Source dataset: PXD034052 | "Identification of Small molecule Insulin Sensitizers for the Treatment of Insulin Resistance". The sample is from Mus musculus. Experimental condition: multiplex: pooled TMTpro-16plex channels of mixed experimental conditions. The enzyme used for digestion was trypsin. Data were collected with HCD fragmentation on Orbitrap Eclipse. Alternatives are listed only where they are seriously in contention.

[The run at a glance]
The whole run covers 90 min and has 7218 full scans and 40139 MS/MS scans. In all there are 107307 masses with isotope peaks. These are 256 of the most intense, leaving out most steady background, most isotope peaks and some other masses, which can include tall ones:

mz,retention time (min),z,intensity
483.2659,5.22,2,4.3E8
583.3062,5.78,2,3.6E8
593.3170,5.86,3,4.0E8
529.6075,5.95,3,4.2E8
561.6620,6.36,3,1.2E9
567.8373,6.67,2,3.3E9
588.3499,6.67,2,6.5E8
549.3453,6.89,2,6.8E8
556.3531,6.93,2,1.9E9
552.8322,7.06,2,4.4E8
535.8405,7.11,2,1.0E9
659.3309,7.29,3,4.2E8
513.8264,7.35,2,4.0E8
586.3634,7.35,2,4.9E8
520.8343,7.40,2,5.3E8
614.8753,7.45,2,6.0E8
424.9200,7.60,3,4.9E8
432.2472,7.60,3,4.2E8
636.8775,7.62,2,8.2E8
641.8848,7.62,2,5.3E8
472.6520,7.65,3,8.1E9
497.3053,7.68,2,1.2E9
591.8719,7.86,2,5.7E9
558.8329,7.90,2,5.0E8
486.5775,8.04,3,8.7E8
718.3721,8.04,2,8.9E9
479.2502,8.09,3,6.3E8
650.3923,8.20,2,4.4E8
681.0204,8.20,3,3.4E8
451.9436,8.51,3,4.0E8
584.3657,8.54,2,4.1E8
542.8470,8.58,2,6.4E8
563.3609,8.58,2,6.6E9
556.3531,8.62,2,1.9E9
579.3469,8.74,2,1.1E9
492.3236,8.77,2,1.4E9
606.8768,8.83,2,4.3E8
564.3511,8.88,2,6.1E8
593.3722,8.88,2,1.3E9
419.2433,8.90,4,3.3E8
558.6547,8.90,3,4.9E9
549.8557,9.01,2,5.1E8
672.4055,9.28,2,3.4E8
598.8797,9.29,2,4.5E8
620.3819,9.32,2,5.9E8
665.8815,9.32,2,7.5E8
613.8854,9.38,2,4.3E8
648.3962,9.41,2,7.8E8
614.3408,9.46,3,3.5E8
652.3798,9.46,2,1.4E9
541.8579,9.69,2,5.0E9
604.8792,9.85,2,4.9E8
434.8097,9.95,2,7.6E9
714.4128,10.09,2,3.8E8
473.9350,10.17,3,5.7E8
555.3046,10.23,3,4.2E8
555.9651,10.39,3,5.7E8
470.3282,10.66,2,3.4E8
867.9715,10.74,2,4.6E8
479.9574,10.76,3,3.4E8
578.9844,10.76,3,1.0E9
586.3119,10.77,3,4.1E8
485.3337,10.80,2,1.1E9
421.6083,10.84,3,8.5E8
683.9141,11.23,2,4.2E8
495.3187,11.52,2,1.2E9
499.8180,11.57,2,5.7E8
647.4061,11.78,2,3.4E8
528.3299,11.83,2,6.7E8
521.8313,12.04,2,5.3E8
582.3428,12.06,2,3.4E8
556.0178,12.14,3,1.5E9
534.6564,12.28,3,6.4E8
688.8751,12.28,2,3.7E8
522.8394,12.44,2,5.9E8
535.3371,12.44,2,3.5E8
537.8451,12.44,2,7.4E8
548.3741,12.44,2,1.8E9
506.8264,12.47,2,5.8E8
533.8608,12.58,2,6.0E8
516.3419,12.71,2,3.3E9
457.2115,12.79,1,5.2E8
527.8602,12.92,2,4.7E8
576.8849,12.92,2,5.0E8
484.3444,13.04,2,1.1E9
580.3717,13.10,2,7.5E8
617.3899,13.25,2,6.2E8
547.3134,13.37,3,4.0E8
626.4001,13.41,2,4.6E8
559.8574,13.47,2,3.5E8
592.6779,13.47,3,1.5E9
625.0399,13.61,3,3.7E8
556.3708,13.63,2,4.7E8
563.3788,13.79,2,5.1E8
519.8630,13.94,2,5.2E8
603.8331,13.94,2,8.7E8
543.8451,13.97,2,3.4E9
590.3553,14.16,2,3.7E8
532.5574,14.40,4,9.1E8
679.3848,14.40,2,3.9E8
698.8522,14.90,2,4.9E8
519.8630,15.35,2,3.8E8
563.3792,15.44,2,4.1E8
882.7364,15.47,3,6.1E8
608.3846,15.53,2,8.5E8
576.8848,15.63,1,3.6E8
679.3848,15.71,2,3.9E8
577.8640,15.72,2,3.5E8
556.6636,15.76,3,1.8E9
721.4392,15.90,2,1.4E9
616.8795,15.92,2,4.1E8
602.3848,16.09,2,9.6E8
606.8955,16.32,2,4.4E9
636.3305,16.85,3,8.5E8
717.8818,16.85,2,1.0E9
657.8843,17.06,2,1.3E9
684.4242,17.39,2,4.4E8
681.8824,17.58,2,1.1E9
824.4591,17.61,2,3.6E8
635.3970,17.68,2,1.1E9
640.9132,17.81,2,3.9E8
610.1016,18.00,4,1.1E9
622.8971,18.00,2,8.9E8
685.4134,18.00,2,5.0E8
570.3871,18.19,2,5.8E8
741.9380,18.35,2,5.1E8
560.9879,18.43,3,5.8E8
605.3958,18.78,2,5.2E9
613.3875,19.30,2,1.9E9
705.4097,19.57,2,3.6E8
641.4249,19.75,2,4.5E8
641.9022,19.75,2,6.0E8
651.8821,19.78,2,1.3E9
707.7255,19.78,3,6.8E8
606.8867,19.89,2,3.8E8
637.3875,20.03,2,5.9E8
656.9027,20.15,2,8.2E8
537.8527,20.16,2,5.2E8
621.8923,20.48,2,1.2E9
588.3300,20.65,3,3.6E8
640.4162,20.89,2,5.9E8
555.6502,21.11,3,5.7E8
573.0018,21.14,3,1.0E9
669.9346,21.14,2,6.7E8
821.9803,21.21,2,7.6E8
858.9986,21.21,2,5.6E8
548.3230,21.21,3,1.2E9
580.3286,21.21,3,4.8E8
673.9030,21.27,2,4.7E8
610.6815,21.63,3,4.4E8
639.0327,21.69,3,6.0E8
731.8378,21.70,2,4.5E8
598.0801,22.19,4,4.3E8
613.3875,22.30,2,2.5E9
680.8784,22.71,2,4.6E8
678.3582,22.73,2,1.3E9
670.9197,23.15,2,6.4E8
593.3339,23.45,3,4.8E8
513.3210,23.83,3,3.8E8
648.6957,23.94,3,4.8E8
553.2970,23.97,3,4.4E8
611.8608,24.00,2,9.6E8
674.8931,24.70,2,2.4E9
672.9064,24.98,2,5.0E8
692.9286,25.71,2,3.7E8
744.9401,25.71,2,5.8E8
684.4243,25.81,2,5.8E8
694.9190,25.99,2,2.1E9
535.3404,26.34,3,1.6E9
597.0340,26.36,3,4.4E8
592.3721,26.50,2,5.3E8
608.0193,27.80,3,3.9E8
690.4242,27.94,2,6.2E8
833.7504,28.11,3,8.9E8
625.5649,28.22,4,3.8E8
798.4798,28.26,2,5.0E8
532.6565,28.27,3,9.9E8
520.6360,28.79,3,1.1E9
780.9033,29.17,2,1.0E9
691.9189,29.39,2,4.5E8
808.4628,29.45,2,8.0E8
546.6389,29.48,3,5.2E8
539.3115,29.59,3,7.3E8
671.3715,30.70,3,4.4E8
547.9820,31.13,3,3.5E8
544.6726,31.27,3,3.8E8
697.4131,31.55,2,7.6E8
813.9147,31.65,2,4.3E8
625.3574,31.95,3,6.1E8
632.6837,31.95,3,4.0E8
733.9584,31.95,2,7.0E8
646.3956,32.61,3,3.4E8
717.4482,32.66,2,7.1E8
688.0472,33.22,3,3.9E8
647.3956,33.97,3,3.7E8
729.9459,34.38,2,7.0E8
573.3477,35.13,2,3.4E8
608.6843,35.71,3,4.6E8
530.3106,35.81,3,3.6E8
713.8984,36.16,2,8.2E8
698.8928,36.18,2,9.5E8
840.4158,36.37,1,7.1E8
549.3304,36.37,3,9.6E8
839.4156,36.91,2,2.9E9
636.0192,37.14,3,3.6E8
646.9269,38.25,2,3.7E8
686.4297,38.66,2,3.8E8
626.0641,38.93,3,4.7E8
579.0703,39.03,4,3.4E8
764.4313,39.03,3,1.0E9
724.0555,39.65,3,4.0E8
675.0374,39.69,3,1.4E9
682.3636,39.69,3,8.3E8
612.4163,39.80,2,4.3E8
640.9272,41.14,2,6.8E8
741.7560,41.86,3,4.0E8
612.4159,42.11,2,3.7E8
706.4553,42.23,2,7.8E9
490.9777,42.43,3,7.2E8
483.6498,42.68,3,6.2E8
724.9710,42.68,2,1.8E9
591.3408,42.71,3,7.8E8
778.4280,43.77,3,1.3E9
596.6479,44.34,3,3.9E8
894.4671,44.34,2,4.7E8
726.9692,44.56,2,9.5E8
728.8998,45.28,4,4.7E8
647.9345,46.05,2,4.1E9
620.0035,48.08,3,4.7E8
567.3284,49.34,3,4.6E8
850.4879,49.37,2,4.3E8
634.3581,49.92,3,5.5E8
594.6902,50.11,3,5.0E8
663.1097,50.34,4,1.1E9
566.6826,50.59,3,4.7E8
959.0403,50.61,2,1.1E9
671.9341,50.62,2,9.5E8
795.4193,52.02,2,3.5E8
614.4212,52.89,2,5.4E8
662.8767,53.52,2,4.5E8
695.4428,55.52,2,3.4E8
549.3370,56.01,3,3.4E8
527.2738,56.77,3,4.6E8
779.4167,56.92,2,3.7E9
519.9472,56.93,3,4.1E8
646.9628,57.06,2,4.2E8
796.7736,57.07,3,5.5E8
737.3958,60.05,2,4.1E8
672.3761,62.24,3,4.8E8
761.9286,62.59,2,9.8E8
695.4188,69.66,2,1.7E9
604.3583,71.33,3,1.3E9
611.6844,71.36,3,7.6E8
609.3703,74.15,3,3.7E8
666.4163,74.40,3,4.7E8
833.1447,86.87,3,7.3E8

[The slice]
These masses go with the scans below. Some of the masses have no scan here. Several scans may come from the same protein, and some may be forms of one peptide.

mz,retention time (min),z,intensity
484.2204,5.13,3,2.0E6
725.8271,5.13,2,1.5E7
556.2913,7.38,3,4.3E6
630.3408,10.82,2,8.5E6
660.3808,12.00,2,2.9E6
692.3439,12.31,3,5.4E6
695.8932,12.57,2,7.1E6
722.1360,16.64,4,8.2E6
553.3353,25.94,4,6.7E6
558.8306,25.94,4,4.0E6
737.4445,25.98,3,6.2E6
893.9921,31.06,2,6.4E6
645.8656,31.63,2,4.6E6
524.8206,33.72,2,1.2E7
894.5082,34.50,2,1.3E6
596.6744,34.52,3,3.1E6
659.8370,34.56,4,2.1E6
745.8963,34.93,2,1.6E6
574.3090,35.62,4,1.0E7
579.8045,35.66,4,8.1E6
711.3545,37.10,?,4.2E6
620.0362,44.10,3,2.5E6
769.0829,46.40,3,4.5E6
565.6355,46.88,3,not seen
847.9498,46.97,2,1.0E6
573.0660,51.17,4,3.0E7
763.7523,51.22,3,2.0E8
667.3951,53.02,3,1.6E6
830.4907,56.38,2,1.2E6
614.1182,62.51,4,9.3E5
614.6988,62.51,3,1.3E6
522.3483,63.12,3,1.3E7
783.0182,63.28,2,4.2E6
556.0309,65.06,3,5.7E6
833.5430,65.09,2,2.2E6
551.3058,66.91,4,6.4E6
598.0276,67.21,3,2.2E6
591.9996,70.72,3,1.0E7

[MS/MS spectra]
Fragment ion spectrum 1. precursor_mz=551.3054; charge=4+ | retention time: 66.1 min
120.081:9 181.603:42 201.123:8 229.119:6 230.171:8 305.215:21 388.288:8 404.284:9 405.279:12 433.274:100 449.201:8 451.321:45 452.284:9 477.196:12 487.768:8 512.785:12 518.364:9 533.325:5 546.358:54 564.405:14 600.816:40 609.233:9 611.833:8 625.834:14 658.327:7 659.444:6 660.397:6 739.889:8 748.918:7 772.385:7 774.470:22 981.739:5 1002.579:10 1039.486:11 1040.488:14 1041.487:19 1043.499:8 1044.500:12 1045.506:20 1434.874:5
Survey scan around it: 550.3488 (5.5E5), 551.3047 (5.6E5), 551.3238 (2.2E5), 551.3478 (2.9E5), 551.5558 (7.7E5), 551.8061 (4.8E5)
Peaks accounted for: internal-LD-CO 201.123, internal-LD 229.119, cleaved tag 305.215, a1 405.279, b1 433.274, y1 451.321, internal-LDPE[Cation:Na] 477.196, a2 518.364, b2 546.358, y2 564.405, y7²⁺ 600.816, y8²⁺ 658.327, b3 659.444, y10²⁺ 772.385, b4 774.470, b6 1002.579
Plausible peptides:
  [TMTpro]-QLLDLDPEVEC[Carbamidomethyl]LK[TMTpro] with a sodium ion in place of a proton (+21.982 Da); the site is not settled [very likely, 90%]
Protein: Golgi phosphoprotein 3 (Golph3, Q9CRA5)

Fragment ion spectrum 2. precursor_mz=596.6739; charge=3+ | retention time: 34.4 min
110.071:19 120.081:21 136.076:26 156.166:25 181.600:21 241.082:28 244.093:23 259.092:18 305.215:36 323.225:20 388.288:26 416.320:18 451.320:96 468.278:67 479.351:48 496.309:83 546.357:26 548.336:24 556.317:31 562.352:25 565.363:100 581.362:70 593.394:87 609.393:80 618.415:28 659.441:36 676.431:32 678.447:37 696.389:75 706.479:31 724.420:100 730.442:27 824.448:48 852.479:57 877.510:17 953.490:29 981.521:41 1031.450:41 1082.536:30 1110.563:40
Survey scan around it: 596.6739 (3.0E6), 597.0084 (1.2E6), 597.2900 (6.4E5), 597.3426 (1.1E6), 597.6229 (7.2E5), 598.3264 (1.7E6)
Peaks accounted for: cleaved tag 305.215, y1 451.320, y2-NH3 548.336, y2 565.363, b3 618.415, y3 678.447, b5 852.479, b6 981.521, b7 1110.563
Plausible peptides:
  [TMTpro]-SLISM[Oxidation]EEINK[TMTpro] [near certain, 99%]
Protein: Translin-associated protein X (Tsnax, Q9QZE7)

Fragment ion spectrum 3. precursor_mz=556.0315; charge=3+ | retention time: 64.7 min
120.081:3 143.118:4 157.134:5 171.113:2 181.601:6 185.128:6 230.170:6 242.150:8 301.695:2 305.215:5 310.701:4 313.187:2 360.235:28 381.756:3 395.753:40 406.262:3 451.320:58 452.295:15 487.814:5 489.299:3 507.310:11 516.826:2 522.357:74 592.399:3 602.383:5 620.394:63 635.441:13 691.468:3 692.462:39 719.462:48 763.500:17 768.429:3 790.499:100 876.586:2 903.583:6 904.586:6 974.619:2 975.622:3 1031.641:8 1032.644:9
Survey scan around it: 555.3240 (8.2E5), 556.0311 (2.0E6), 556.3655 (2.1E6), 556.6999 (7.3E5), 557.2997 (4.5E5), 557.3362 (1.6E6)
Peaks accounted for: internal-VA-CO 143.118, internal-AL-CO 157.134, internal-VA 171.113, internal-AL 185.128, internal-LAG 242.150, cleaved tag 305.215, internal-ALAG 313.187, b1 406.262, y1 451.320, b2-H2O 489.299, b2 507.310, y2 522.357, a3 592.399, b3-H2O 602.383, b3 620.394, y3 635.441, a4 691.468, y4 692.462, b4 719.462, y5 763.500, b5 790.499, y6 876.586, b6 903.583, b6+i 904.586, b7 974.619, b8 1031.641, b8+i 1032.644
Plausible peptides:
  [TMTpro]-TTLVALAGLAK[TMTpro] [near certain, 99%]
Protein: Calponin-3 (Cnn3, Q9DAW9)

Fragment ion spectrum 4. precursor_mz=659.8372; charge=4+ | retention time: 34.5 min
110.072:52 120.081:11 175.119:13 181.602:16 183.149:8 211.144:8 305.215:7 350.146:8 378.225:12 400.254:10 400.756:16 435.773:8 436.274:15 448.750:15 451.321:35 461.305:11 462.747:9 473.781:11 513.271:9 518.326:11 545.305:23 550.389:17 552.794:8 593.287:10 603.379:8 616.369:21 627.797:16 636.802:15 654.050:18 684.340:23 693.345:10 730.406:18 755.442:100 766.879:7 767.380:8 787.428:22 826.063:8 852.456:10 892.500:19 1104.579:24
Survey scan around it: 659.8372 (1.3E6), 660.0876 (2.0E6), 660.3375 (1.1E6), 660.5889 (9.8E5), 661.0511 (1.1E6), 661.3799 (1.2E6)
Peaks accounted for: imm. H 110.072, imm. F 120.081, y1 175.119, internal-PL-CO 183.149, internal-PL 211.144, cleaved tag 305.215, internal-PDH 350.146, y6²⁺ 378.225, b2 461.305, b7²⁺ 462.747, b8²⁺ 513.271, b3 518.326, y4 545.305, y9²⁺ 552.794, b9²⁺ 593.287, b10-H2O²⁺ 627.797, b10²⁺ 636.802, b11-H2O²⁺ 684.340, b11²⁺ 693.345, b5 730.406, y6 755.442, b12²⁺ 766.879, b12²⁺+i 767.380, b6 787.428, y7 892.500, y9 1104.579
Plausible peptides:
  [TMTpro]-GVGPDGHTC[Carbamidomethyl]SLFPDHPLLQER [near certain, 99%]
Protein: 6-phosphogluconolactonase (Pgls, Q9CQ60)

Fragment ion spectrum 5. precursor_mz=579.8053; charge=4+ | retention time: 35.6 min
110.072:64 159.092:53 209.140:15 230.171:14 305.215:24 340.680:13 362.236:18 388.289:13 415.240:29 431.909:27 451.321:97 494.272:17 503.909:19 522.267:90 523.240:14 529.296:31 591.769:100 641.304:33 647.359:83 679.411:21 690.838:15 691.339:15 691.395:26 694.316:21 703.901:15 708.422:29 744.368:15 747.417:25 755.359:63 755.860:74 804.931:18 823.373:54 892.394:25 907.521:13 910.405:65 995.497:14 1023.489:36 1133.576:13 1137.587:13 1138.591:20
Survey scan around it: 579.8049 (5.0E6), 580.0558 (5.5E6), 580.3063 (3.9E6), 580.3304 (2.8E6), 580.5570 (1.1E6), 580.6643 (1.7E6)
Peaks accounted for: none made
Plausible peptides: not identified

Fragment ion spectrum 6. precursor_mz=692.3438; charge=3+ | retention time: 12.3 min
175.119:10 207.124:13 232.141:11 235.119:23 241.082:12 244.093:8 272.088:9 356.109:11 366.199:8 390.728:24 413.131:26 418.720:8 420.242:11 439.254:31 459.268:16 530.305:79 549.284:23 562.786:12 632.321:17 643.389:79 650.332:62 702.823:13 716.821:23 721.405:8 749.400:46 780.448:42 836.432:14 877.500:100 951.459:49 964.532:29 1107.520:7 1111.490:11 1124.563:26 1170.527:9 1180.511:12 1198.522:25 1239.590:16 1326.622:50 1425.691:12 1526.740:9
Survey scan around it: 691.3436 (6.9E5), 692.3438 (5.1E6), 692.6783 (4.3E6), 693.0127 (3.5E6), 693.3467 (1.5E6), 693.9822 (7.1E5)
Peaks accounted for: y1 175.119, internal-PH-CO 207.124, y2 232.141, internal-PH 235.119, y7²⁺ 390.728, b1 420.242, y8²⁺ 439.254, y4 459.268, y5 530.305, b2 549.284, y10²⁺ 562.786, b3-H2O 632.321, y6 643.389, b3 650.332, b10²⁺ 716.821, a4 721.405, b4 749.400, y7 780.448, b5 836.432, y8 877.500, b6 951.459, y9 964.532, b7 1111.490, y10 1124.563, a8 1170.527, b8-H2O 1180.511, b8 1198.522, y11 1239.590, y12 1326.622, y13 1425.691, y14 1526.740
Plausible peptides:
  [TMTpro]-DETVSDC[Carbamidomethyl]SPHIANIGR [near certain, 99%]
Protein: F-actin-capping protein subunit beta (Capzb, P47757)

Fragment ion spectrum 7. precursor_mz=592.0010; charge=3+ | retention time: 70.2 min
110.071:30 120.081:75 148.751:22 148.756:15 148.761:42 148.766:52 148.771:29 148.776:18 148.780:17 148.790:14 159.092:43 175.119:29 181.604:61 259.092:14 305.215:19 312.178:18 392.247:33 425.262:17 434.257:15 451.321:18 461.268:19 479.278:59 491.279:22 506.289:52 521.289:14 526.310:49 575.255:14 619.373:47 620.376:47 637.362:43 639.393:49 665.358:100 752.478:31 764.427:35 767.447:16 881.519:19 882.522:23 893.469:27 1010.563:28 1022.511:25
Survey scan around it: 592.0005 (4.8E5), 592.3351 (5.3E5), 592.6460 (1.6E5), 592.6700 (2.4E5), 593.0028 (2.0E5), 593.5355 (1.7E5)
Peaks accounted for: imm. H 110.071, imm. W 159.092, y1 175.119, internal-EE 259.092, cleaved tag 305.215, y2 312.178, b1 392.247, y3 425.262, b2-H2O 461.268, b2 479.278, y4 526.310, a3 637.362, y5 639.393, b3 665.358, y6 752.478, b4 764.427, y7 881.519, b5 893.469, y8 1010.563, b6 1022.511
Plausible peptides:
  [TMTpro]-SSWVEELLTLHR [near certain, 99%]
Protein: Ectonucleotide pyrophosphatase/phosphodiesterase family member 1 (Enpp1, P06802)

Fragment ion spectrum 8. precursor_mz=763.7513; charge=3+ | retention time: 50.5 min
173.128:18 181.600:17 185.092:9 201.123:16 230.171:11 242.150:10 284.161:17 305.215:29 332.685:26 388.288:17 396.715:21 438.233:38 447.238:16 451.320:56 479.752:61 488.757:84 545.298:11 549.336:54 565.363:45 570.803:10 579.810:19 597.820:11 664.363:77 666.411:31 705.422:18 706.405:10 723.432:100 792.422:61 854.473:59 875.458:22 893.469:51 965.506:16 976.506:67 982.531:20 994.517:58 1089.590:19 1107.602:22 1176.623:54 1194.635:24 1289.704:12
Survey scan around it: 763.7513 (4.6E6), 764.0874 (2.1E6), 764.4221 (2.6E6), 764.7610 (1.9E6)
Peaks accounted for: internal-IS-CO 173.128, internal-IS 201.123, internal-LQ 242.150, cleaved tag 305.215, y1 451.320, b2 549.336, y2 565.363, b3 664.363, y3 666.411, y4-H2O 705.422, y4-NH3 706.405, y4 723.432, b4 792.422, y5 854.473, b5-H2O 875.458, b5 893.469, y6-NH3 965.506, b6-H2O 976.506, y6 982.531, b6 994.517, b7-H2O 1089.590, b7 1107.602, b8-H2O 1176.623, b8 1194.635, b9-H2O 1289.704
Plausible peptides:
  [TMTpro]-PFDQTTISLQMGTNK[TMTpro] [near certain, 99%]
Protein: Calponin-3 (Cnn3, Q9DAW9)

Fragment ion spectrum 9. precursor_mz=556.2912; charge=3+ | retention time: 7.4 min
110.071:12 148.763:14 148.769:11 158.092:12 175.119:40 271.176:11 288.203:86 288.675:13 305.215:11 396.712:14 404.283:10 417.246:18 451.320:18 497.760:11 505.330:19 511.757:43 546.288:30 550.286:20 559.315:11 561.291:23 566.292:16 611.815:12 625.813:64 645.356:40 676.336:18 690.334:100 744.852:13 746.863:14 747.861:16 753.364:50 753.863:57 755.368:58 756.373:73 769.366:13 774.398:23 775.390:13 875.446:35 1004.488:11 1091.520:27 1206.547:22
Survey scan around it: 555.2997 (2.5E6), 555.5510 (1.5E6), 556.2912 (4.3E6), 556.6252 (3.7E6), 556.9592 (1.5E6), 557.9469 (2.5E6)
Peaks accounted for: y1-NH3 158.092, y1 175.119, y2-NH3 271.176, y2 288.203, b2²⁺ 288.675, cleaved tag 305.215, b4²⁺ 396.712, y3 417.246, b6²⁺ 511.757, y4 546.288, parent-H2O³⁺ 550.286, b2-NH3 559.315, b7²⁺ 561.291, b8²⁺ 625.813, y5 645.356, b9²⁺ 690.334, y6 774.398, b4-NH3 775.390, y7 875.446, y8 1004.488, y9 1091.520, y10 1206.547
Plausible peptides:
  [TMTpro]-RDSETEVEELR [near certain, 99%]
Protein: Oxidation resistance protein 1 (Oxr1, Q4KMM3)

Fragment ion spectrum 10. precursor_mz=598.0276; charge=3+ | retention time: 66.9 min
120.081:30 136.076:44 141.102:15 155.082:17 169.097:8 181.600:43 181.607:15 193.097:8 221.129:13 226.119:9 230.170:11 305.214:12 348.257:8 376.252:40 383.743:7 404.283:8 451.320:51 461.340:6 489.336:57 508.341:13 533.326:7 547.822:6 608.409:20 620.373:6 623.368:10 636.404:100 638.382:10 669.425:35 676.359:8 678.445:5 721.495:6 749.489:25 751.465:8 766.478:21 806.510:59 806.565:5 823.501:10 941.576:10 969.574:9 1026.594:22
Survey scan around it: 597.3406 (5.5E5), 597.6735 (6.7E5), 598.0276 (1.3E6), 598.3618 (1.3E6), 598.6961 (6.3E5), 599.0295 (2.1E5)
Peaks accounted for: imm. F 120.081, imm. Y 136.076, internal-PA-CO 141.102, internal-GP 155.082, internal-PA 169.097, internal-GPA 226.119, cleaved tag 305.214, a1 348.257, b1 376.252, y4²⁺ 383.743, y1 451.320, a2 461.340, b2 489.336, a3 608.409, b3 636.404, y3 669.425, a4 721.495, b4 749.489, y4 766.478, b5 806.510, y5 823.501, a6 941.576, b6 969.574, b7 1026.594
Plausible peptides:
  [TMTpro]-ALFIGYGPAFK[TMTpro] [near certain, 99%]
Protein: Ectonucleotide pyrophosphatase/phosphodiesterase family member 1 (Enpp1, P06802)

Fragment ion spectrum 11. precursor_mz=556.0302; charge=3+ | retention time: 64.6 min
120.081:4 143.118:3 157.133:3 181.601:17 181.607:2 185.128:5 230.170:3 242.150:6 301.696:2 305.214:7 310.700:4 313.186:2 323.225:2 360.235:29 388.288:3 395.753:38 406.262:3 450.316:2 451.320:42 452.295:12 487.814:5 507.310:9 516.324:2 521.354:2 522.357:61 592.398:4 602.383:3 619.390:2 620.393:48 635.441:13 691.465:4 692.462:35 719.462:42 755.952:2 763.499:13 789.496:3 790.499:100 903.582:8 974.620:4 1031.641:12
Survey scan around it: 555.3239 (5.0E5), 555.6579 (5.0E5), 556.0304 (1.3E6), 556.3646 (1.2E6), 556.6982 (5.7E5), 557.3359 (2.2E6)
Same precursor as scan 3 and at about the same time. The peaks in common include that scan's b6, b7, b8, y1, y2, y3, y4 and y5.
Peaks accounted for: internal-AL-CO 157.133, internal-AL 185.128, internal-LAG 242.150, cleaved tag 305.214, internal-ALAG 313.186, b1 406.262, y1 451.320, b2 507.310, y2 522.357, a3 592.398, b3-H2O 602.383, b3 620.393, y3 635.441, a4 691.465, y4 692.462, b4 719.462, y5 763.499, b5 790.499, b6 903.582, b7 974.620, b8 1031.641
Plausible peptides:
  [TMTpro]-TTLVALAGLAK[TMTpro] [near certain, 99%]
Protein: Calponin-3 (Cnn3, Q9DAW9)

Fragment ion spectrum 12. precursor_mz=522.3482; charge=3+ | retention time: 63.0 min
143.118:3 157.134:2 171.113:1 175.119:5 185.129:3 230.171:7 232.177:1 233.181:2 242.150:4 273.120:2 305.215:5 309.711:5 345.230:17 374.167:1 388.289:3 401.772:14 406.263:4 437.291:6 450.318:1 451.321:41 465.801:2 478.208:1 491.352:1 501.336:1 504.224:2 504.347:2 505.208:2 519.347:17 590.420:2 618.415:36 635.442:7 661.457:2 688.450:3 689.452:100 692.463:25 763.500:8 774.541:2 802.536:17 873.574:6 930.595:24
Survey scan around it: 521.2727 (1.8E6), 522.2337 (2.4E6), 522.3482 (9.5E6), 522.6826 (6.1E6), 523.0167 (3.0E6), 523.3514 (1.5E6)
Compared with scan 11, the neutral mass is about 101.05 Da lighter. Shared peaks include that scan's b1, y1, y3, y4 and y5. Moved by the same mass: that scan's b3 to 519.347 (b2 here), b4 to 618.415 (b3 here), b5 to 689.452 (b4 here), b6 to 802.536 (b5 here), b7 to 873.574 (b6 here).
Peaks accounted for: internal-VA-CO 143.118, internal-AL-CO 157.134, internal-VA 171.113, internal-AL 185.129, internal-LAG 242.150, cleaved tag 305.215, y3-NH3²⁺ 309.711, b1 406.263, y1 451.321, y7-NH3²⁺ 465.801, a2 491.352, b2-H2O 501.336, y2-H2O 504.347, b2 519.347, a3 590.420, b3 618.415, y3 635.442, a4 661.457, b4 689.452, y4 692.463, y5 763.500, a5 774.541, b5 802.536, b6 873.574, b7 930.595
Plausible peptides:
  [TMTpro]-TLVALAGLAK[TMTpro] [near certain, 99%]
Protein: Calponin-3 (Cnn3, Q9DAW9)

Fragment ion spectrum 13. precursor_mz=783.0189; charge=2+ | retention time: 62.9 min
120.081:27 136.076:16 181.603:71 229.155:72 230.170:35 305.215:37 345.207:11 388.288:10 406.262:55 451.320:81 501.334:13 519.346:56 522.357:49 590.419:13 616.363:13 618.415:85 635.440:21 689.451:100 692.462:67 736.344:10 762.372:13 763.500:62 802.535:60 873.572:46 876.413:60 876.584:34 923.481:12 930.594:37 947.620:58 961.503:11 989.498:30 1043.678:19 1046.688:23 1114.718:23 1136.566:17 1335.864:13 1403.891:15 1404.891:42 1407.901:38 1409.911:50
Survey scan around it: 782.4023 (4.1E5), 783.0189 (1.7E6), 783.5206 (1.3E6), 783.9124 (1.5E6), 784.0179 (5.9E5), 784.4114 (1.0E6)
The same neutral mass as scan 12, at another charge and at about the same time. Recurring here: scan 12's b4, b5, b6, b7, y1, y3, y4 and y5.
Peaks accounted for: cleaved tag 305.215, b1 406.262, y1 451.320, b2-H2O 501.334, b2 519.346, y2 522.357, a3 590.419, b3 618.415, y3 635.440, b4 689.451, y4 692.462, y5 763.500, b5 802.535, b6 873.572, y6 876.584, b7 930.594, y7 947.620, b8 1043.678, y8 1046.688, b9 1114.718
Plausible peptides:
  [TMTpro]-TLVALAGLAK[TMTpro] [near certain, 99%]
Protein: Calponin-3 (Cnn3, Q9DAW9)

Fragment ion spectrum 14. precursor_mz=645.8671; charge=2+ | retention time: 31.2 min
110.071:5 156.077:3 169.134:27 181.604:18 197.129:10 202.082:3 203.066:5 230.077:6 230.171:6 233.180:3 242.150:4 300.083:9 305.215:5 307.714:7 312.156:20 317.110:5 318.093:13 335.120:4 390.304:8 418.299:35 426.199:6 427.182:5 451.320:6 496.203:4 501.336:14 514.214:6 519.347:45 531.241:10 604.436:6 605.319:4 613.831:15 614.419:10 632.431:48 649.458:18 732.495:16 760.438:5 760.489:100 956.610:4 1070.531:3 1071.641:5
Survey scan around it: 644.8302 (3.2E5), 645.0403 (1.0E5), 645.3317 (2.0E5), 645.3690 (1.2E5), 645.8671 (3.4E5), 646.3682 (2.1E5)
Peaks accounted for: internal-PV-CO 169.134, internal-PV 197.129, y2-H2O 202.082, y2-NH3 203.066, internal-DN 230.077, internal-LQ 242.150, cleaved tag 305.215, internal-PVD 312.156, y3-H2O 317.110, y3-NH3 318.093, y3 335.120, a1 390.304, b1 418.299, internal-PVDN 426.199, b2-H2O 501.336, y5-NH3 514.214, b2 519.347, y5 531.241, a3 604.436, b3-H2O 614.419, b3 632.431, a4 732.495, b4 760.489, b6 956.610, b7 1071.641
Plausible peptides:
  [TMTpro]-LTLQPVDNS [near certain, 99%]
Protein: Calponin-3 (Cnn3, Q9DAW9)

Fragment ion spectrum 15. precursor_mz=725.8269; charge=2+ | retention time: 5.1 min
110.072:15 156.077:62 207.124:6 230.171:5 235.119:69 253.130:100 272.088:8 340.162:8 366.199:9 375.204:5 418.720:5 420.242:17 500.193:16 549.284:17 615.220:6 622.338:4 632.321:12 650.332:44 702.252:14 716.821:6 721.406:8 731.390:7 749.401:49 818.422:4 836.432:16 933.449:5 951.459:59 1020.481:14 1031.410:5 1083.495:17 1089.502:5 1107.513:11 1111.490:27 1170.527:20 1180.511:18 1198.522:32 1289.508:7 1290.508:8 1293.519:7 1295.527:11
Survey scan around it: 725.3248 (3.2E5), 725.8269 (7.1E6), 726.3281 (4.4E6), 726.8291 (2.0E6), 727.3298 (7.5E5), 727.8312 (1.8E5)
Compared with scan 6, this peptide measures about 624.37 Da lighter. The peaks in common include scan 6's b1, b2, b3, b4, b5, b6, b7 and b8. Shifted by that mass: that scan's y7 to 156.077 (y1 here), y8 to 253.130 (y2 here), y9 to 340.162 (y3 here), y10 to 500.193 (y4 here), y11 to 615.220 (y5 here).
Peaks accounted for: imm. H 110.072, y1 156.077, y2-H2O 235.119, y2 253.130, y3 340.162, b1 420.242, y4 500.193, b2 549.284, y5 615.220, a3 622.338, b3-H2O 632.321, b3 650.332, y6 702.252, parent-H2O²⁺ 716.821, a4 721.406, b4-H2O 731.390, b4 749.401, b5-H2O 818.422, b5 836.432, b6-H2O 933.449, b6 951.459, y9 1031.410, a7 1083.495, b7 1111.490, a8 1170.527, b8-H2O 1180.511, b8 1198.522
Plausible peptides:
  [TMTpro]-DETVSDC[Carbamidomethyl]SPH [near certain, 99%]
Protein: F-actin-capping protein subunit beta (Capzb, P47757)

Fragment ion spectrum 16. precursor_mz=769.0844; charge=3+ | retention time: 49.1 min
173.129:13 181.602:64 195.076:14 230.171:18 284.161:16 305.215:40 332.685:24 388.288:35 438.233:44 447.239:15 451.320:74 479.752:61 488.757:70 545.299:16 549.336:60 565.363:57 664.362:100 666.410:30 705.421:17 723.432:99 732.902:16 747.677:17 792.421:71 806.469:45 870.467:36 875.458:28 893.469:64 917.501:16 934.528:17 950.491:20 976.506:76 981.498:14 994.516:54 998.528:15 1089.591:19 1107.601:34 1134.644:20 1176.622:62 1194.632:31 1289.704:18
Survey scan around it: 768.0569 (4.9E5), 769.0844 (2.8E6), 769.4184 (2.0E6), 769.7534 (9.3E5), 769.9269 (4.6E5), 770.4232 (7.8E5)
Compared with scan 8, this peptide measures about 16.00 Da heavier. Recurring here: scan 8's b5, b6, b7, b8, y1, y2, y3 and y4. Shifted by that mass: scan 8's y5 to 870.467, y6 to 998.528.
Peaks accounted for: cleaved tag 305.215, y1 451.320, b2 549.336, y2 565.363, b3 664.362, y3 666.410, y4-H2O 705.421, y4 723.432, b4 792.421, y5-CH4SO 806.469, y5 870.467, b5-H2O 875.458, b5 893.469, y6-CH4SO 934.528, b6-H2O 976.506, y6-NH3 981.498, b6 994.516, y6 998.528, b7-H2O 1089.591, b7 1107.601, y8-CH4SO 1134.644, b8-H2O 1176.622, b8 1194.632, b9-H2O 1289.704
Plausible peptides:
  [TMTpro]-PFDQTTISLQM[Oxidation]GTNK[TMTpro] [near certain, 99%]
Protein: Calponin-3 (Cnn3, Q9DAW9)

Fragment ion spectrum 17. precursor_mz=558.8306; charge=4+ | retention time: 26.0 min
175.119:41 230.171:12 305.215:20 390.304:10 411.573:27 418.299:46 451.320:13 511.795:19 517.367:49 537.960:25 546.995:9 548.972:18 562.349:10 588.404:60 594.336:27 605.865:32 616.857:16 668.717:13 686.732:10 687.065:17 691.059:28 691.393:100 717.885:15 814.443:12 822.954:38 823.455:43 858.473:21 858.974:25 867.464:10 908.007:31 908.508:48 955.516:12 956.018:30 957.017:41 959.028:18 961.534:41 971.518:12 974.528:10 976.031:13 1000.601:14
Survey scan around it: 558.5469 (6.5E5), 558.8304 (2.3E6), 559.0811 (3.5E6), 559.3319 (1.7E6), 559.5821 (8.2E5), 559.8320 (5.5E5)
Peaks accounted for: none made
Plausible peptides: no reliable match

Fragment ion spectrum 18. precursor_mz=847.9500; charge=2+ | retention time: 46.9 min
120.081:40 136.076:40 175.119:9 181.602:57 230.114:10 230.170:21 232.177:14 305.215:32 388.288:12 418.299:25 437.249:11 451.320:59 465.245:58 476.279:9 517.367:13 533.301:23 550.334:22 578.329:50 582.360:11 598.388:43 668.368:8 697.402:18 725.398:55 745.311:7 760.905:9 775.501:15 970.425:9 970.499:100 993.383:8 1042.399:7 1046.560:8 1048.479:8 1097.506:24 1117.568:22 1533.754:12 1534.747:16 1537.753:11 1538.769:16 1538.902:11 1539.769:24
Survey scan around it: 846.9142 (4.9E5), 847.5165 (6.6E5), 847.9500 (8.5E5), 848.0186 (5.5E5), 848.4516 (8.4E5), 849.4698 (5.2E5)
Peaks accounted for: imm. F 120.081, cleaved tag 305.215, a1 437.249, y1 451.320, b1 465.245, a2 550.334, b2 578.329, y2 598.388, a3 697.402, b3 725.398, y5 970.499, b6 1097.506, y6 1117.568
Plausible peptides:
  [TMTpro]-C[Carbamidomethyl]IFPC[Carbamidomethyl]DFK[TMTpro] [near certain, 98%]
Protein: DNA polymerase alpha catalytic subunit (Pola1, P33609)

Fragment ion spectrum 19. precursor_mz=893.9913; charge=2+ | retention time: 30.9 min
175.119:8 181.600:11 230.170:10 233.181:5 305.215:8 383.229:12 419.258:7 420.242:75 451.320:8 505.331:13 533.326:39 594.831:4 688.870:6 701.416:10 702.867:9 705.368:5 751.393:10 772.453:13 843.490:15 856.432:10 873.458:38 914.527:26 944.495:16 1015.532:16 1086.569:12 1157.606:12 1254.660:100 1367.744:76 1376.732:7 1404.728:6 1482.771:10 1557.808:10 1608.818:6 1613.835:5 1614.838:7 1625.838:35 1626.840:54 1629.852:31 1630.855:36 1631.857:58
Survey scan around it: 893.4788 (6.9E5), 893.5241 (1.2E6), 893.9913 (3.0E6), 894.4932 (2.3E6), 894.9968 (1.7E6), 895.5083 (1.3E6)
Peaks accounted for: y1 175.119, cleaved tag 305.215, b1 420.242, a2 505.331, b2 533.326, b4 701.416, y7 705.368, b5 772.453, b6 843.490, y9-NH3 856.432, y9 873.458, b7 914.527, y10 944.495, y11 1015.532, y12 1086.569, y13 1157.606, y14 1254.660, y15 1367.744
Plausible peptides:
  [TMTpro]-DLPAAAAPAGPASFAR [near certain, 99%]
Protein: 6-phosphogluconolactonase (Pgls, Q9CQ60)

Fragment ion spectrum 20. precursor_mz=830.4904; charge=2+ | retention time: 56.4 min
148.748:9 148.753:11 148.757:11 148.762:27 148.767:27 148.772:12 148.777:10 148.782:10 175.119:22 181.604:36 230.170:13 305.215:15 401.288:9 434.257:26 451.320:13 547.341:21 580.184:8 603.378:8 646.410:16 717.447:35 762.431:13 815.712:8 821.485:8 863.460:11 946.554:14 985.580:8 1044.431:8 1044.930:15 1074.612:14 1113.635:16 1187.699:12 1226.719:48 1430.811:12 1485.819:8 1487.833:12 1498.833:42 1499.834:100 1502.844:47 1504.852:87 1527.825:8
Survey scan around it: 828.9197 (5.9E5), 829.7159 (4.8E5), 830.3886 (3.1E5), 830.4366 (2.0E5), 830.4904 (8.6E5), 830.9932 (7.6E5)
Peaks accounted for: y1 175.119, cleaved tag 305.215, b1 434.257, b2 547.341, b5 762.431, parent-H2O²⁺ 821.485, b7 946.554, y9 985.580, b8 1074.612, y11 1113.635, b9 1187.699, y12 1226.719
Plausible peptides:
  [TMTpro]-ELGASLAQLVAQR [near certain, 99%]
Protein: 6-phosphogluconolactonase (Pgls, Q9CQ60)

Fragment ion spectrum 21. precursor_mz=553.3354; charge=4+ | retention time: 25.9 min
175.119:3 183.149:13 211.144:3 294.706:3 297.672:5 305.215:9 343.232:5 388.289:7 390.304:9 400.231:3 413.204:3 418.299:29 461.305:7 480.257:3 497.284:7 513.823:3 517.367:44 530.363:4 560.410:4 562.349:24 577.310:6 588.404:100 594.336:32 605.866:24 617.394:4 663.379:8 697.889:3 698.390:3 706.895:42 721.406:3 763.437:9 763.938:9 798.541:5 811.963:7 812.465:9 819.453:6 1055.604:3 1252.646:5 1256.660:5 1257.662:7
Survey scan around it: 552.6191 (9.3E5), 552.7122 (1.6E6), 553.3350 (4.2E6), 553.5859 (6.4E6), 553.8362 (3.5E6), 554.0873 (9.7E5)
Peaks accounted for: y1 175.119, internal-PI-CO 183.149, internal-PI 211.144, y5²⁺ 297.672, cleaved tag 305.215, a1 390.304, y3 400.231, internal-PISD 413.204, b1 418.299, y4-NH3 480.257, y4 497.284, y6²⁺ 513.823, b2 517.367, internal-PK[TMTpro] 530.363, a3 560.410, y7²⁺ 562.349, y5-NH3 577.310, b3 588.404, y5 594.336, y8²⁺ 605.866, internal-SPK[TMTpro] 617.394, y9²⁺ 663.379, y10-H2O²⁺ 697.889, y10-H2O²⁺+i 698.390, y10²⁺ 706.895, y11²⁺ 763.437, y11²⁺+i 763.938, b5 798.541, y12²⁺ 811.963, y12²⁺+i 812.465
Plausible peptides:
  [TMTpro]-IVAPISDSPK[TMTpro]PPPQR [near certain, 99%]
Protein: 6-phosphogluconolactonase (Pgls, Q9CQ60)

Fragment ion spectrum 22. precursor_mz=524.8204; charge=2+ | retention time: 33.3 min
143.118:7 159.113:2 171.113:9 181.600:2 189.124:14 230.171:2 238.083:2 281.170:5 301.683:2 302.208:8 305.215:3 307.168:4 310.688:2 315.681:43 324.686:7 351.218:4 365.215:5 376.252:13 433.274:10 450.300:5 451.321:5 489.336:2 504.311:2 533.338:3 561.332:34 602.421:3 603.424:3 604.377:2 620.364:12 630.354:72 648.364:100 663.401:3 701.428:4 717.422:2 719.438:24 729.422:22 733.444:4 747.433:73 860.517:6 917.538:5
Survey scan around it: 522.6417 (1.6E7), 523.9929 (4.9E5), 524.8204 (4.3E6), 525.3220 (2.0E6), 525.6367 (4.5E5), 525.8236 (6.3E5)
Peaks accounted for: y2-H2O 171.113, y2 189.124, y3 302.208, cleaved tag 305.215, b1 376.252, b2 433.274, a3 533.338, b3 561.332, b4-H2O 630.354, b4 648.364, a5 719.438, b5-H2O 729.422, b5 747.433, b6 860.517, b7 917.538
Plausible peptides:
  [TMTpro]-AGQSVIGL [near certain, 99%]
Protein: Calponin-3 (Cnn3, Q9DAW9)

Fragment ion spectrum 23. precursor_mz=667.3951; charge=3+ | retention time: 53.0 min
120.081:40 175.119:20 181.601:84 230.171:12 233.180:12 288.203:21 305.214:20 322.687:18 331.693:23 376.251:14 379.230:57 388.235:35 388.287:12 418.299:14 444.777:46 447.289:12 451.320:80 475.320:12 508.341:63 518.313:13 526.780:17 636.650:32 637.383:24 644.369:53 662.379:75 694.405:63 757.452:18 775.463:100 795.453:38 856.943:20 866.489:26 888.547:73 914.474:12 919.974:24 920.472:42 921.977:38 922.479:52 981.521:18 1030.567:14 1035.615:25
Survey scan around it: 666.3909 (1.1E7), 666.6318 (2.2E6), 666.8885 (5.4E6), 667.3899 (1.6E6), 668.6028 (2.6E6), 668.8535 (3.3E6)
Peaks accounted for: imm. F 120.081, cleaved tag 305.214, b1 376.251, b2 447.289, y1 451.320, y2 508.341, y3 637.383, b4-H2O 644.369, b4 662.379, y4 694.405, b5-H2O 757.452, b5 775.463, y5 795.453, y6 866.489, b6 888.547, b7 1035.615
Plausible peptides:
  [TMTpro]-AAQSIIFVATGEGK[TMTpro] [near certain, 99%]
Protein: 6-phosphogluconolactonase (Pgls, Q9CQ60)

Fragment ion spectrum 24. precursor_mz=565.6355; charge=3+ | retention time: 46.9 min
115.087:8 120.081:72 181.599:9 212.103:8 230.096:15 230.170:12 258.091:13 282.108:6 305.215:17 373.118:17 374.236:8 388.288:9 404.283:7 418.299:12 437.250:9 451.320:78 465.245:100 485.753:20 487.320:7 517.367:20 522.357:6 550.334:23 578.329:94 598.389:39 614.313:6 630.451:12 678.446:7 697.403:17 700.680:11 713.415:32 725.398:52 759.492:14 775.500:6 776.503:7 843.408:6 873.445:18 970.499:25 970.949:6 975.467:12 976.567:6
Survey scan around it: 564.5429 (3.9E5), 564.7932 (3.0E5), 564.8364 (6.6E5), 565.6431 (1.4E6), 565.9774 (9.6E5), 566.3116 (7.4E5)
The same neutral mass as scan 18, at another charge and at about the same time. Shared peaks include that scan's b1, b2, b3, y1, y2 and y5.
Peaks accounted for: imm. F 120.081, internal-PC[Carbamidomethyl]-CO 230.096, internal-PC[Carbamidomethyl] 258.091, cleaved tag 305.215, internal-PC[Carbamidomethyl]D 373.118, a1 437.250, y1 451.320, b1 465.245, y5²⁺ 485.753, a2 550.334, b2 578.329, y2 598.389, a3 697.403, y3 713.415, b3 725.398, y4 873.445, y5 970.499
Plausible peptides:
  [TMTpro]-C[Carbamidomethyl]IFPC[Carbamidomethyl]DFK[TMTpro] [near certain, 99%]
Protein: DNA polymerase alpha catalytic subunit (Pola1, P33609)

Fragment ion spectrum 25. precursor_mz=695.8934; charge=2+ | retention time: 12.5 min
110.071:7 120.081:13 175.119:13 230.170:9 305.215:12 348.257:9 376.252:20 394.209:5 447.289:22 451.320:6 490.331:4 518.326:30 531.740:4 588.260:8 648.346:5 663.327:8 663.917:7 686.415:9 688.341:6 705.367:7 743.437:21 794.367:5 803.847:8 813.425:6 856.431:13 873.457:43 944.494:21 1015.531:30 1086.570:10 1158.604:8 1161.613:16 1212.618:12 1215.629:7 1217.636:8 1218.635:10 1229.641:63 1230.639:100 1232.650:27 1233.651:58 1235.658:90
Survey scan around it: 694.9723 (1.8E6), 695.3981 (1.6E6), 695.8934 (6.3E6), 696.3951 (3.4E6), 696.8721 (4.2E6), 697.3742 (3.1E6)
Relative to scan 19, this peptide measures about 396.20 Da lighter. The peaks in common include scan 19's y1, y7, y9, y10 and y11. Moved by the same mass: that scan's b5 to 376.252 (b1 here), b6 to 447.289 (b2 here), b7 to 518.326 (b3 here).
Peaks accounted for: imm. F 120.081, y1 175.119, cleaved tag 305.215, a1 348.257, b1 376.252, internal-PAGPA 394.209, b2 447.289, a3 490.331, b3 518.326, y6 648.346, b5 686.415, y7-NH3 688.341, y7 705.367, b6 743.437, y9-NH3 856.431, y9 873.457, y10 944.494, y11 1015.531
Plausible peptides:
  [TMTpro]-AAAPAGPASFAR [near certain, 99%]
Protein: 6-phosphogluconolactonase (Pgls, Q9CQ60)

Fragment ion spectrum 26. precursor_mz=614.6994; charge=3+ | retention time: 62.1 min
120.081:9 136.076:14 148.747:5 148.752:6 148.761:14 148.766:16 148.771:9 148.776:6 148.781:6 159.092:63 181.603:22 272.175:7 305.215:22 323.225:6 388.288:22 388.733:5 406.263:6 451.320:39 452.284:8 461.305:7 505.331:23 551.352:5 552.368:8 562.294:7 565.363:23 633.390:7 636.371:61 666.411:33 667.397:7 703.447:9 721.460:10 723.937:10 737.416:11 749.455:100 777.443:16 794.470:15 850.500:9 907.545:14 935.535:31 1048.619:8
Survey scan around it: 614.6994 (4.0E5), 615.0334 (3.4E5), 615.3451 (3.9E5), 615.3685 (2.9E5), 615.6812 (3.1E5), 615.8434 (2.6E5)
Peaks accounted for: imm. W 159.092, cleaved tag 305.215, y4-H2O²⁺ 388.733, b1 406.263, y1 451.320, b2 505.331, y2 565.363, b3 636.371, y3 666.411, a4 721.460, b4 749.455, y4-NH3 777.443, y4 794.470, y5 907.545, b5 935.535, b6 1048.619
Plausible peptides:
  [TMTpro]-TVMLWLQTNK[TMTpro] [near certain, 99%]
Protein: F-actin-capping protein subunit beta (Capzb, P47757)

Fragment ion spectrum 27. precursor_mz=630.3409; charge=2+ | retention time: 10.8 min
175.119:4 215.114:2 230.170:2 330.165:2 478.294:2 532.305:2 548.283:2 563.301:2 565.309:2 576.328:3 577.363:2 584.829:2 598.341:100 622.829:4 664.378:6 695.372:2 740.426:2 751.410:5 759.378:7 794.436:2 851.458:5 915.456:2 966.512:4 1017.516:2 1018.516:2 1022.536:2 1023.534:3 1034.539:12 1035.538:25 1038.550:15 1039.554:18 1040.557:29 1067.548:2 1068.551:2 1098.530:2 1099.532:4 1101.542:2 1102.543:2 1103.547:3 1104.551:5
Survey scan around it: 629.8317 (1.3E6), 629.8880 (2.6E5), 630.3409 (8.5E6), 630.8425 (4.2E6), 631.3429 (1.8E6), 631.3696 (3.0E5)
Peaks accounted for: y1 175.119, y2-NH3 215.114, b3-CH4SO 532.305, y5-NH3 548.283, y5 565.309, parent-CH4SO²⁺ 598.341, y6 664.378, b4 695.372, y7 751.410, b5-CH4SO 794.436, b6-CH4SO 851.458, b6 915.456, b8-H2O 1067.548, b8-H2O+i 1068.551
Plausible peptides:
  [TMTpro]-GM[Oxidation]SVYGLGR [very likely, 90%]
Protein: Calponin-3 (Cnn3, Q9DAW9)

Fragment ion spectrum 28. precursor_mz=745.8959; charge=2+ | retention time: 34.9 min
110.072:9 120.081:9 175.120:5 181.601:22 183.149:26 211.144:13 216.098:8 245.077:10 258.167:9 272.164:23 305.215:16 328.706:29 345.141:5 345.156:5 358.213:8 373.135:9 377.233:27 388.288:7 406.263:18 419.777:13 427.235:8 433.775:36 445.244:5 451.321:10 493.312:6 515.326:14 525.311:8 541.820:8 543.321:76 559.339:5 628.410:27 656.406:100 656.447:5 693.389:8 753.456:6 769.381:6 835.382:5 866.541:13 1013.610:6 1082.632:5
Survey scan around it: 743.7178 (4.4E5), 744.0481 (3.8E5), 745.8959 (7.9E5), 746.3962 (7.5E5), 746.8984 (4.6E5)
Peaks accounted for: imm. H 110.072, imm. F 120.081, internal-LP-CO 183.149, internal-LP 211.144, internal-SQ 216.098, y2-H2O 245.077, cleaved tag 305.215, internal-SQE 345.141, internal-PIF 358.213, y3-H2O 373.135, b1 406.263, b5²⁺ 433.775, internal-PIFS 445.244, a2 515.326, b2-H2O 525.311, b7-H2O²⁺ 541.820, b2 543.321, a3 628.410, b3 656.406, b4 753.456, y7 835.382, b5 866.541, b6 1013.610, b7-H2O 1082.632
Plausible peptides:
  [TMTpro]-THLPIFSQED [near certain, 99%]
Protein: Ectonucleotide pyrophosphatase/phosphodiesterase family member 1 (Enpp1, P06802)

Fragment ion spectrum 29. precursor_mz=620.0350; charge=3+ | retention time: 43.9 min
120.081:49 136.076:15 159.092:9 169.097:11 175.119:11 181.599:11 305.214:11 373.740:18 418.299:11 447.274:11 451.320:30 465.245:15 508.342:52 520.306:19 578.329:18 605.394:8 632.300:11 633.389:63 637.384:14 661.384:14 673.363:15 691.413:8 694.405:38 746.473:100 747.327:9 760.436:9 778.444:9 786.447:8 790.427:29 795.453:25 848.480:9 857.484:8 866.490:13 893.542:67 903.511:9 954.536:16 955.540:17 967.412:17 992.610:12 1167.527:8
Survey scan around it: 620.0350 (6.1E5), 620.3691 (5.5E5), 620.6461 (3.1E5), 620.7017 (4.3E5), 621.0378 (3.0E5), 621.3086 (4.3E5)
Compared with scan 23, this peptide measures about 142.08 Da lighter. Shared peaks include that scan's y1, y2, y3, y4, y5 and y6. Shifted by that mass: scan 23's b4 to 520.306 (b2 here), b5 to 633.389 (b3 here), b6 to 746.473 (b4 here), b7 to 893.542 (b5 here).
Peaks accounted for: imm. F 120.081, cleaved tag 305.214, y1 451.320, y2 508.342, b2 520.306, a3 605.394, b3 633.389, y3 637.384, y10-NH3²⁺ 661.384, y4 694.405, b4 746.473, y5 795.453, y6-H2O 848.480, y6 866.490, b5 893.542, b6 992.610
Plausible peptides:
  [TMTpro]-QSIIFVATGEGK[TMTpro] [near certain, 99%]
Protein: 6-phosphogluconolactonase (Pgls, Q9CQ60)

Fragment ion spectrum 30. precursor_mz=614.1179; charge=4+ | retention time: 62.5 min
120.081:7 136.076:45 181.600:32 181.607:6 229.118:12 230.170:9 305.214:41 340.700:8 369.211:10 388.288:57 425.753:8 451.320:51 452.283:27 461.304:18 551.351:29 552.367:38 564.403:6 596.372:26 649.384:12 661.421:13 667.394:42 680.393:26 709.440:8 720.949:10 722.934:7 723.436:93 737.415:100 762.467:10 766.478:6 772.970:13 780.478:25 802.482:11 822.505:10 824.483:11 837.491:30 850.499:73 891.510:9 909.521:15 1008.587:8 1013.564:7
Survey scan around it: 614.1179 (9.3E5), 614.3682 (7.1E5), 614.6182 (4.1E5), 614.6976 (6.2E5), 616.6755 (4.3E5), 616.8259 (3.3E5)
Peaks accounted for: imm. F 120.081, imm. Y 136.076, internal-VE 229.118, cleaved tag 305.214, y1 451.320, b1 452.283, b2 551.351, y2 552.367, internal-YK[TMTpro] 596.372, y3-H2O 649.384, internal-K[TMTpro]VE 661.421, y3 667.394, b3 680.393, y7²⁺ 720.949, b7²⁺ 723.436, b4 737.415, y4-H2O 762.467, internal-GLYK[TMTpro] 766.478, b8²⁺ 772.970, y4 780.478, y8²⁺ 802.482, a5 822.505, internal-YK[TMTpro]VE 824.483, b9²⁺ 837.491, b5 850.499, y5-H2O 891.510, y5 909.521, y6 1008.587, b6 1013.564
Plausible peptides:
  [TMTpro]-FVEGLYK[TMTpro]VELDTK[TMTpro] [near certain, 99%]
Protein: Transthyretin (TTR, O46375, Bos taurus), a common contaminant

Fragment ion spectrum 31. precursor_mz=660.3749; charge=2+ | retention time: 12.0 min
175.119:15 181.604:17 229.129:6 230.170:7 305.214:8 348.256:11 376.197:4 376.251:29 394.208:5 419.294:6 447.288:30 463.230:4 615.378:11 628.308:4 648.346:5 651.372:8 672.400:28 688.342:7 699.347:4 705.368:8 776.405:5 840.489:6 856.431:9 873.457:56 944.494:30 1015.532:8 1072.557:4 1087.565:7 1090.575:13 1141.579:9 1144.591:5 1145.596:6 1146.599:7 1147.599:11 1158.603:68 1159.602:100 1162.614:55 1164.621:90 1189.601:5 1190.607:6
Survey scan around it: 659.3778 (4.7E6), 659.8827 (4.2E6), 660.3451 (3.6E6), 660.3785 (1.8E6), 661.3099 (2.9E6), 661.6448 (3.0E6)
Compared with scan 25, this peptide measures about 71.04 Da lighter. Shared peaks include scan 25's b1, b2, y1, y6, y7, y9 and y10. Moved by the same mass: that scan's b5 to 615.378 (b4 here), b6 to 672.400 (b5 here).
Peaks accounted for: y1 175.119, y2-NH3 229.129, cleaved tag 305.214, a1 348.256, y3-NH3 376.197, b1 376.251, internal-PAGPA 394.208, a2 419.294, b2 447.288, y4-NH3 463.230, b4 615.378, y6 648.346, parent-H2O²⁺ 651.372, b5 672.400, y7-NH3 688.342, y7 705.368, y8 776.405, b7 840.489, y9-NH3 856.431, y9 873.457, y10 944.494
Plausible peptides:
  [TMTpro]-AAPAGPASFAR [near certain, 99%]
Protein: 6-phosphogluconolactonase (Pgls, Q9CQ60)

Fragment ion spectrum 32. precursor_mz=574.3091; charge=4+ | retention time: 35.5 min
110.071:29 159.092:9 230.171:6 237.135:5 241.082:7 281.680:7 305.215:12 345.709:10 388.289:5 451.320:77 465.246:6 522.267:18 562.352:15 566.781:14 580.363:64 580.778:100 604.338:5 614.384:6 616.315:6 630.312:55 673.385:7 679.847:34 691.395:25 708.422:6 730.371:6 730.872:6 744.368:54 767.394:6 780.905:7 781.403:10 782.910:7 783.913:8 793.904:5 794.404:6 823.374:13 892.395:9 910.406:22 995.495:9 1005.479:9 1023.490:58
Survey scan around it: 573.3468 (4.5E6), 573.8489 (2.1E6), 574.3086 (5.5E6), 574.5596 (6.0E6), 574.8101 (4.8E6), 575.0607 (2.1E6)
Peaks accounted for: imm. H 110.071, imm. W 159.092, internal-HV 237.135, y2-H2O²⁺ 281.680, cleaved tag 305.215, y3-H2O²⁺ 345.709, y1 451.320, internal-HVVE 465.246, b2 522.267, y2-H2O 562.352, y2 580.363, b7²⁺ 580.778, b8²⁺ 630.312, b9²⁺ 679.847, y3-NH3 691.395, y3 708.422, b10²⁺ 744.368, b11²⁺ 793.904, b11²⁺+i 794.404, b4 823.374, b5-H2O 892.395, b5 910.406, a6 995.495, b6-H2O 1005.479, b6 1023.490
Plausible peptides:
  [TMTpro]-GC[Carbamidomethyl]WDSIHVVEVQEK[TMTpro] [near certain, 99%]
Protein: F-actin-capping protein subunit beta (Capzb, P47757)

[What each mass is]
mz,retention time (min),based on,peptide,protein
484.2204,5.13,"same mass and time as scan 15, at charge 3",[TMTpro]-DETVSDC[Carbamidomethyl]SPH,Capzb
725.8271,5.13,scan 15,[TMTpro]-DETVSDC[Carbamidomethyl]SPH,Capzb
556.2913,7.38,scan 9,[TMTpro]-RDSETEVEELR,Oxr1
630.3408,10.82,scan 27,[TMTpro]-GM[Oxidation]SVYGLGR,Cnn3
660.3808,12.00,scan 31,[TMTpro]-AAPAGPASFAR,Pgls
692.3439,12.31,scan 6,[TMTpro]-DETVSDC[Carbamidomethyl]SPHIANIGR,Capzb
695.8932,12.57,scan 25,[TMTpro]-AAAPAGPASFAR,Pgls
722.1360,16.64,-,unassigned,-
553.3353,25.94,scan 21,[TMTpro]-IVAPISDSPK[TMTpro]PPPQR,Pgls
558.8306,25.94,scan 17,unassigned,-
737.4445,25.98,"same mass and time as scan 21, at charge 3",[TMTpro]-IVAPISDSPK[TMTpro]PPPQR,Pgls
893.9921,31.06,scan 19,[TMTpro]-DLPAAAAPAGPASFAR,Pgls
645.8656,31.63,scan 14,[TMTpro]-LTLQPVDNS,Cnn3
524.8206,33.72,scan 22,[TMTpro]-AGQSVIGL,Cnn3
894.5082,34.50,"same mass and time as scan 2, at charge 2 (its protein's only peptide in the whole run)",[TMTpro]-SLISM[Oxidation]EEINK[TMTpro],Tsnax (rests on one peptide)
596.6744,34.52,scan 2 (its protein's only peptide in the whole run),[TMTpro]-SLISM[Oxidation]EEINK[TMTpro],Tsnax (rests on one peptide)
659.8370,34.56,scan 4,[TMTpro]-GVGPDGHTC[Carbamidomethyl]SLFPDHPLLQER,Pgls
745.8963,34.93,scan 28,[TMTpro]-THLPIFSQED,Enpp1
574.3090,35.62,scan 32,[TMTpro]-GC[Carbamidomethyl]WDSIHVVEVQEK[TMTpro],Capzb
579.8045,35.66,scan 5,unassigned,-
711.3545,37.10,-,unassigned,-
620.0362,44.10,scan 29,[TMTpro]-QSIIFVATGEGK[TMTpro],Pgls
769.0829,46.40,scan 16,[TMTpro]-PFDQTTISLQM[Oxidation]GTNK[TMTpro],Cnn3
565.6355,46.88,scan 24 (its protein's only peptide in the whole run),[TMTpro]-C[Carbamidomethyl]IFPC[Carbamidomethyl]DFK[TMTpro],Pola1 (rests on one peptide)
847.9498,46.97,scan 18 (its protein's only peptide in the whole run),[TMTpro]-C[Carbamidomethyl]IFPC[Carbamidomethyl]DFK[TMTpro],Pola1 (rests on one peptide)
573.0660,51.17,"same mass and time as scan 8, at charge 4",[TMTpro]-PFDQTTISLQMGTNK[TMTpro],Cnn3
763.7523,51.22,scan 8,[TMTpro]-PFDQTTISLQMGTNK[TMTpro],Cnn3
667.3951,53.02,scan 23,[TMTpro]-AAQSIIFVATGEGK[TMTpro],Pgls
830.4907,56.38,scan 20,[TMTpro]-ELGASLAQLVAQR,Pgls
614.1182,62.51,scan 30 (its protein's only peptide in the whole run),[TMTpro]-FVEGLYK[TMTpro]VELDTK[TMTpro],"TTR of Bos taurus, a contaminant (rests on one peptide)"
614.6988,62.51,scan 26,[TMTpro]-TVMLWLQTNK[TMTpro],Capzb
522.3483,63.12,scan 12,[TMTpro]-TLVALAGLAK[TMTpro],Cnn3
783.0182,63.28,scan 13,[TMTpro]-TLVALAGLAK[TMTpro],Cnn3
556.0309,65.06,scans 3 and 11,[TMTpro]-TTLVALAGLAK[TMTpro],Cnn3
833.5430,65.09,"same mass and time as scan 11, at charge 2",[TMTpro]-TTLVALAGLAK[TMTpro],Cnn3
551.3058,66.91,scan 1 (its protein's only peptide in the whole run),[TMTpro]-QLLDLDPEVEC[Carbamidomethyl]LK[TMTpro] with a sodium ion in place of a proton (+21.982 Da) (unlocalised),Golph3 (rests on one peptide)
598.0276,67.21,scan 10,[TMTpro]-ALFIGYGPAFK[TMTpro],Enpp1
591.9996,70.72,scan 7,[TMTpro]-SSWVEELLTLHR,Enpp1

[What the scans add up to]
- Scans 3, 8, 11, 12, 13, 14, 16, 22 and 27: 6 peptides of Calponin-3 (Cnn3, Q9DAW9). These scans cover residues 120-130, 159-166, 198-212, 233-241 and 257-265 of its 330 residues.
- Scans 4, 19, 20, 21, 23, 25, 29 and 31: 8 peptides of 6-phosphogluconolactonase (Pgls, Q9CQ60). These scans cover residues 17-29, 57-72, 148-168, 171-185 and 195-208 of its 257 residues.
- Scans 6, 15, 26 and 32: 4 peptides of F-actin-capping protein subunit beta (Capzb, P47757). These scans cover residues 146-159, 172-181 and 200-215 of its 277 residues.
- Scans 7, 10 and 28: 3 peptides of Ectonucleotide pyrophosphatase/phosphodiesterase family member 1 (Enpp1, P06802). These scans cover residues 528-538, 856-867 and 897-906 of its 906 residues.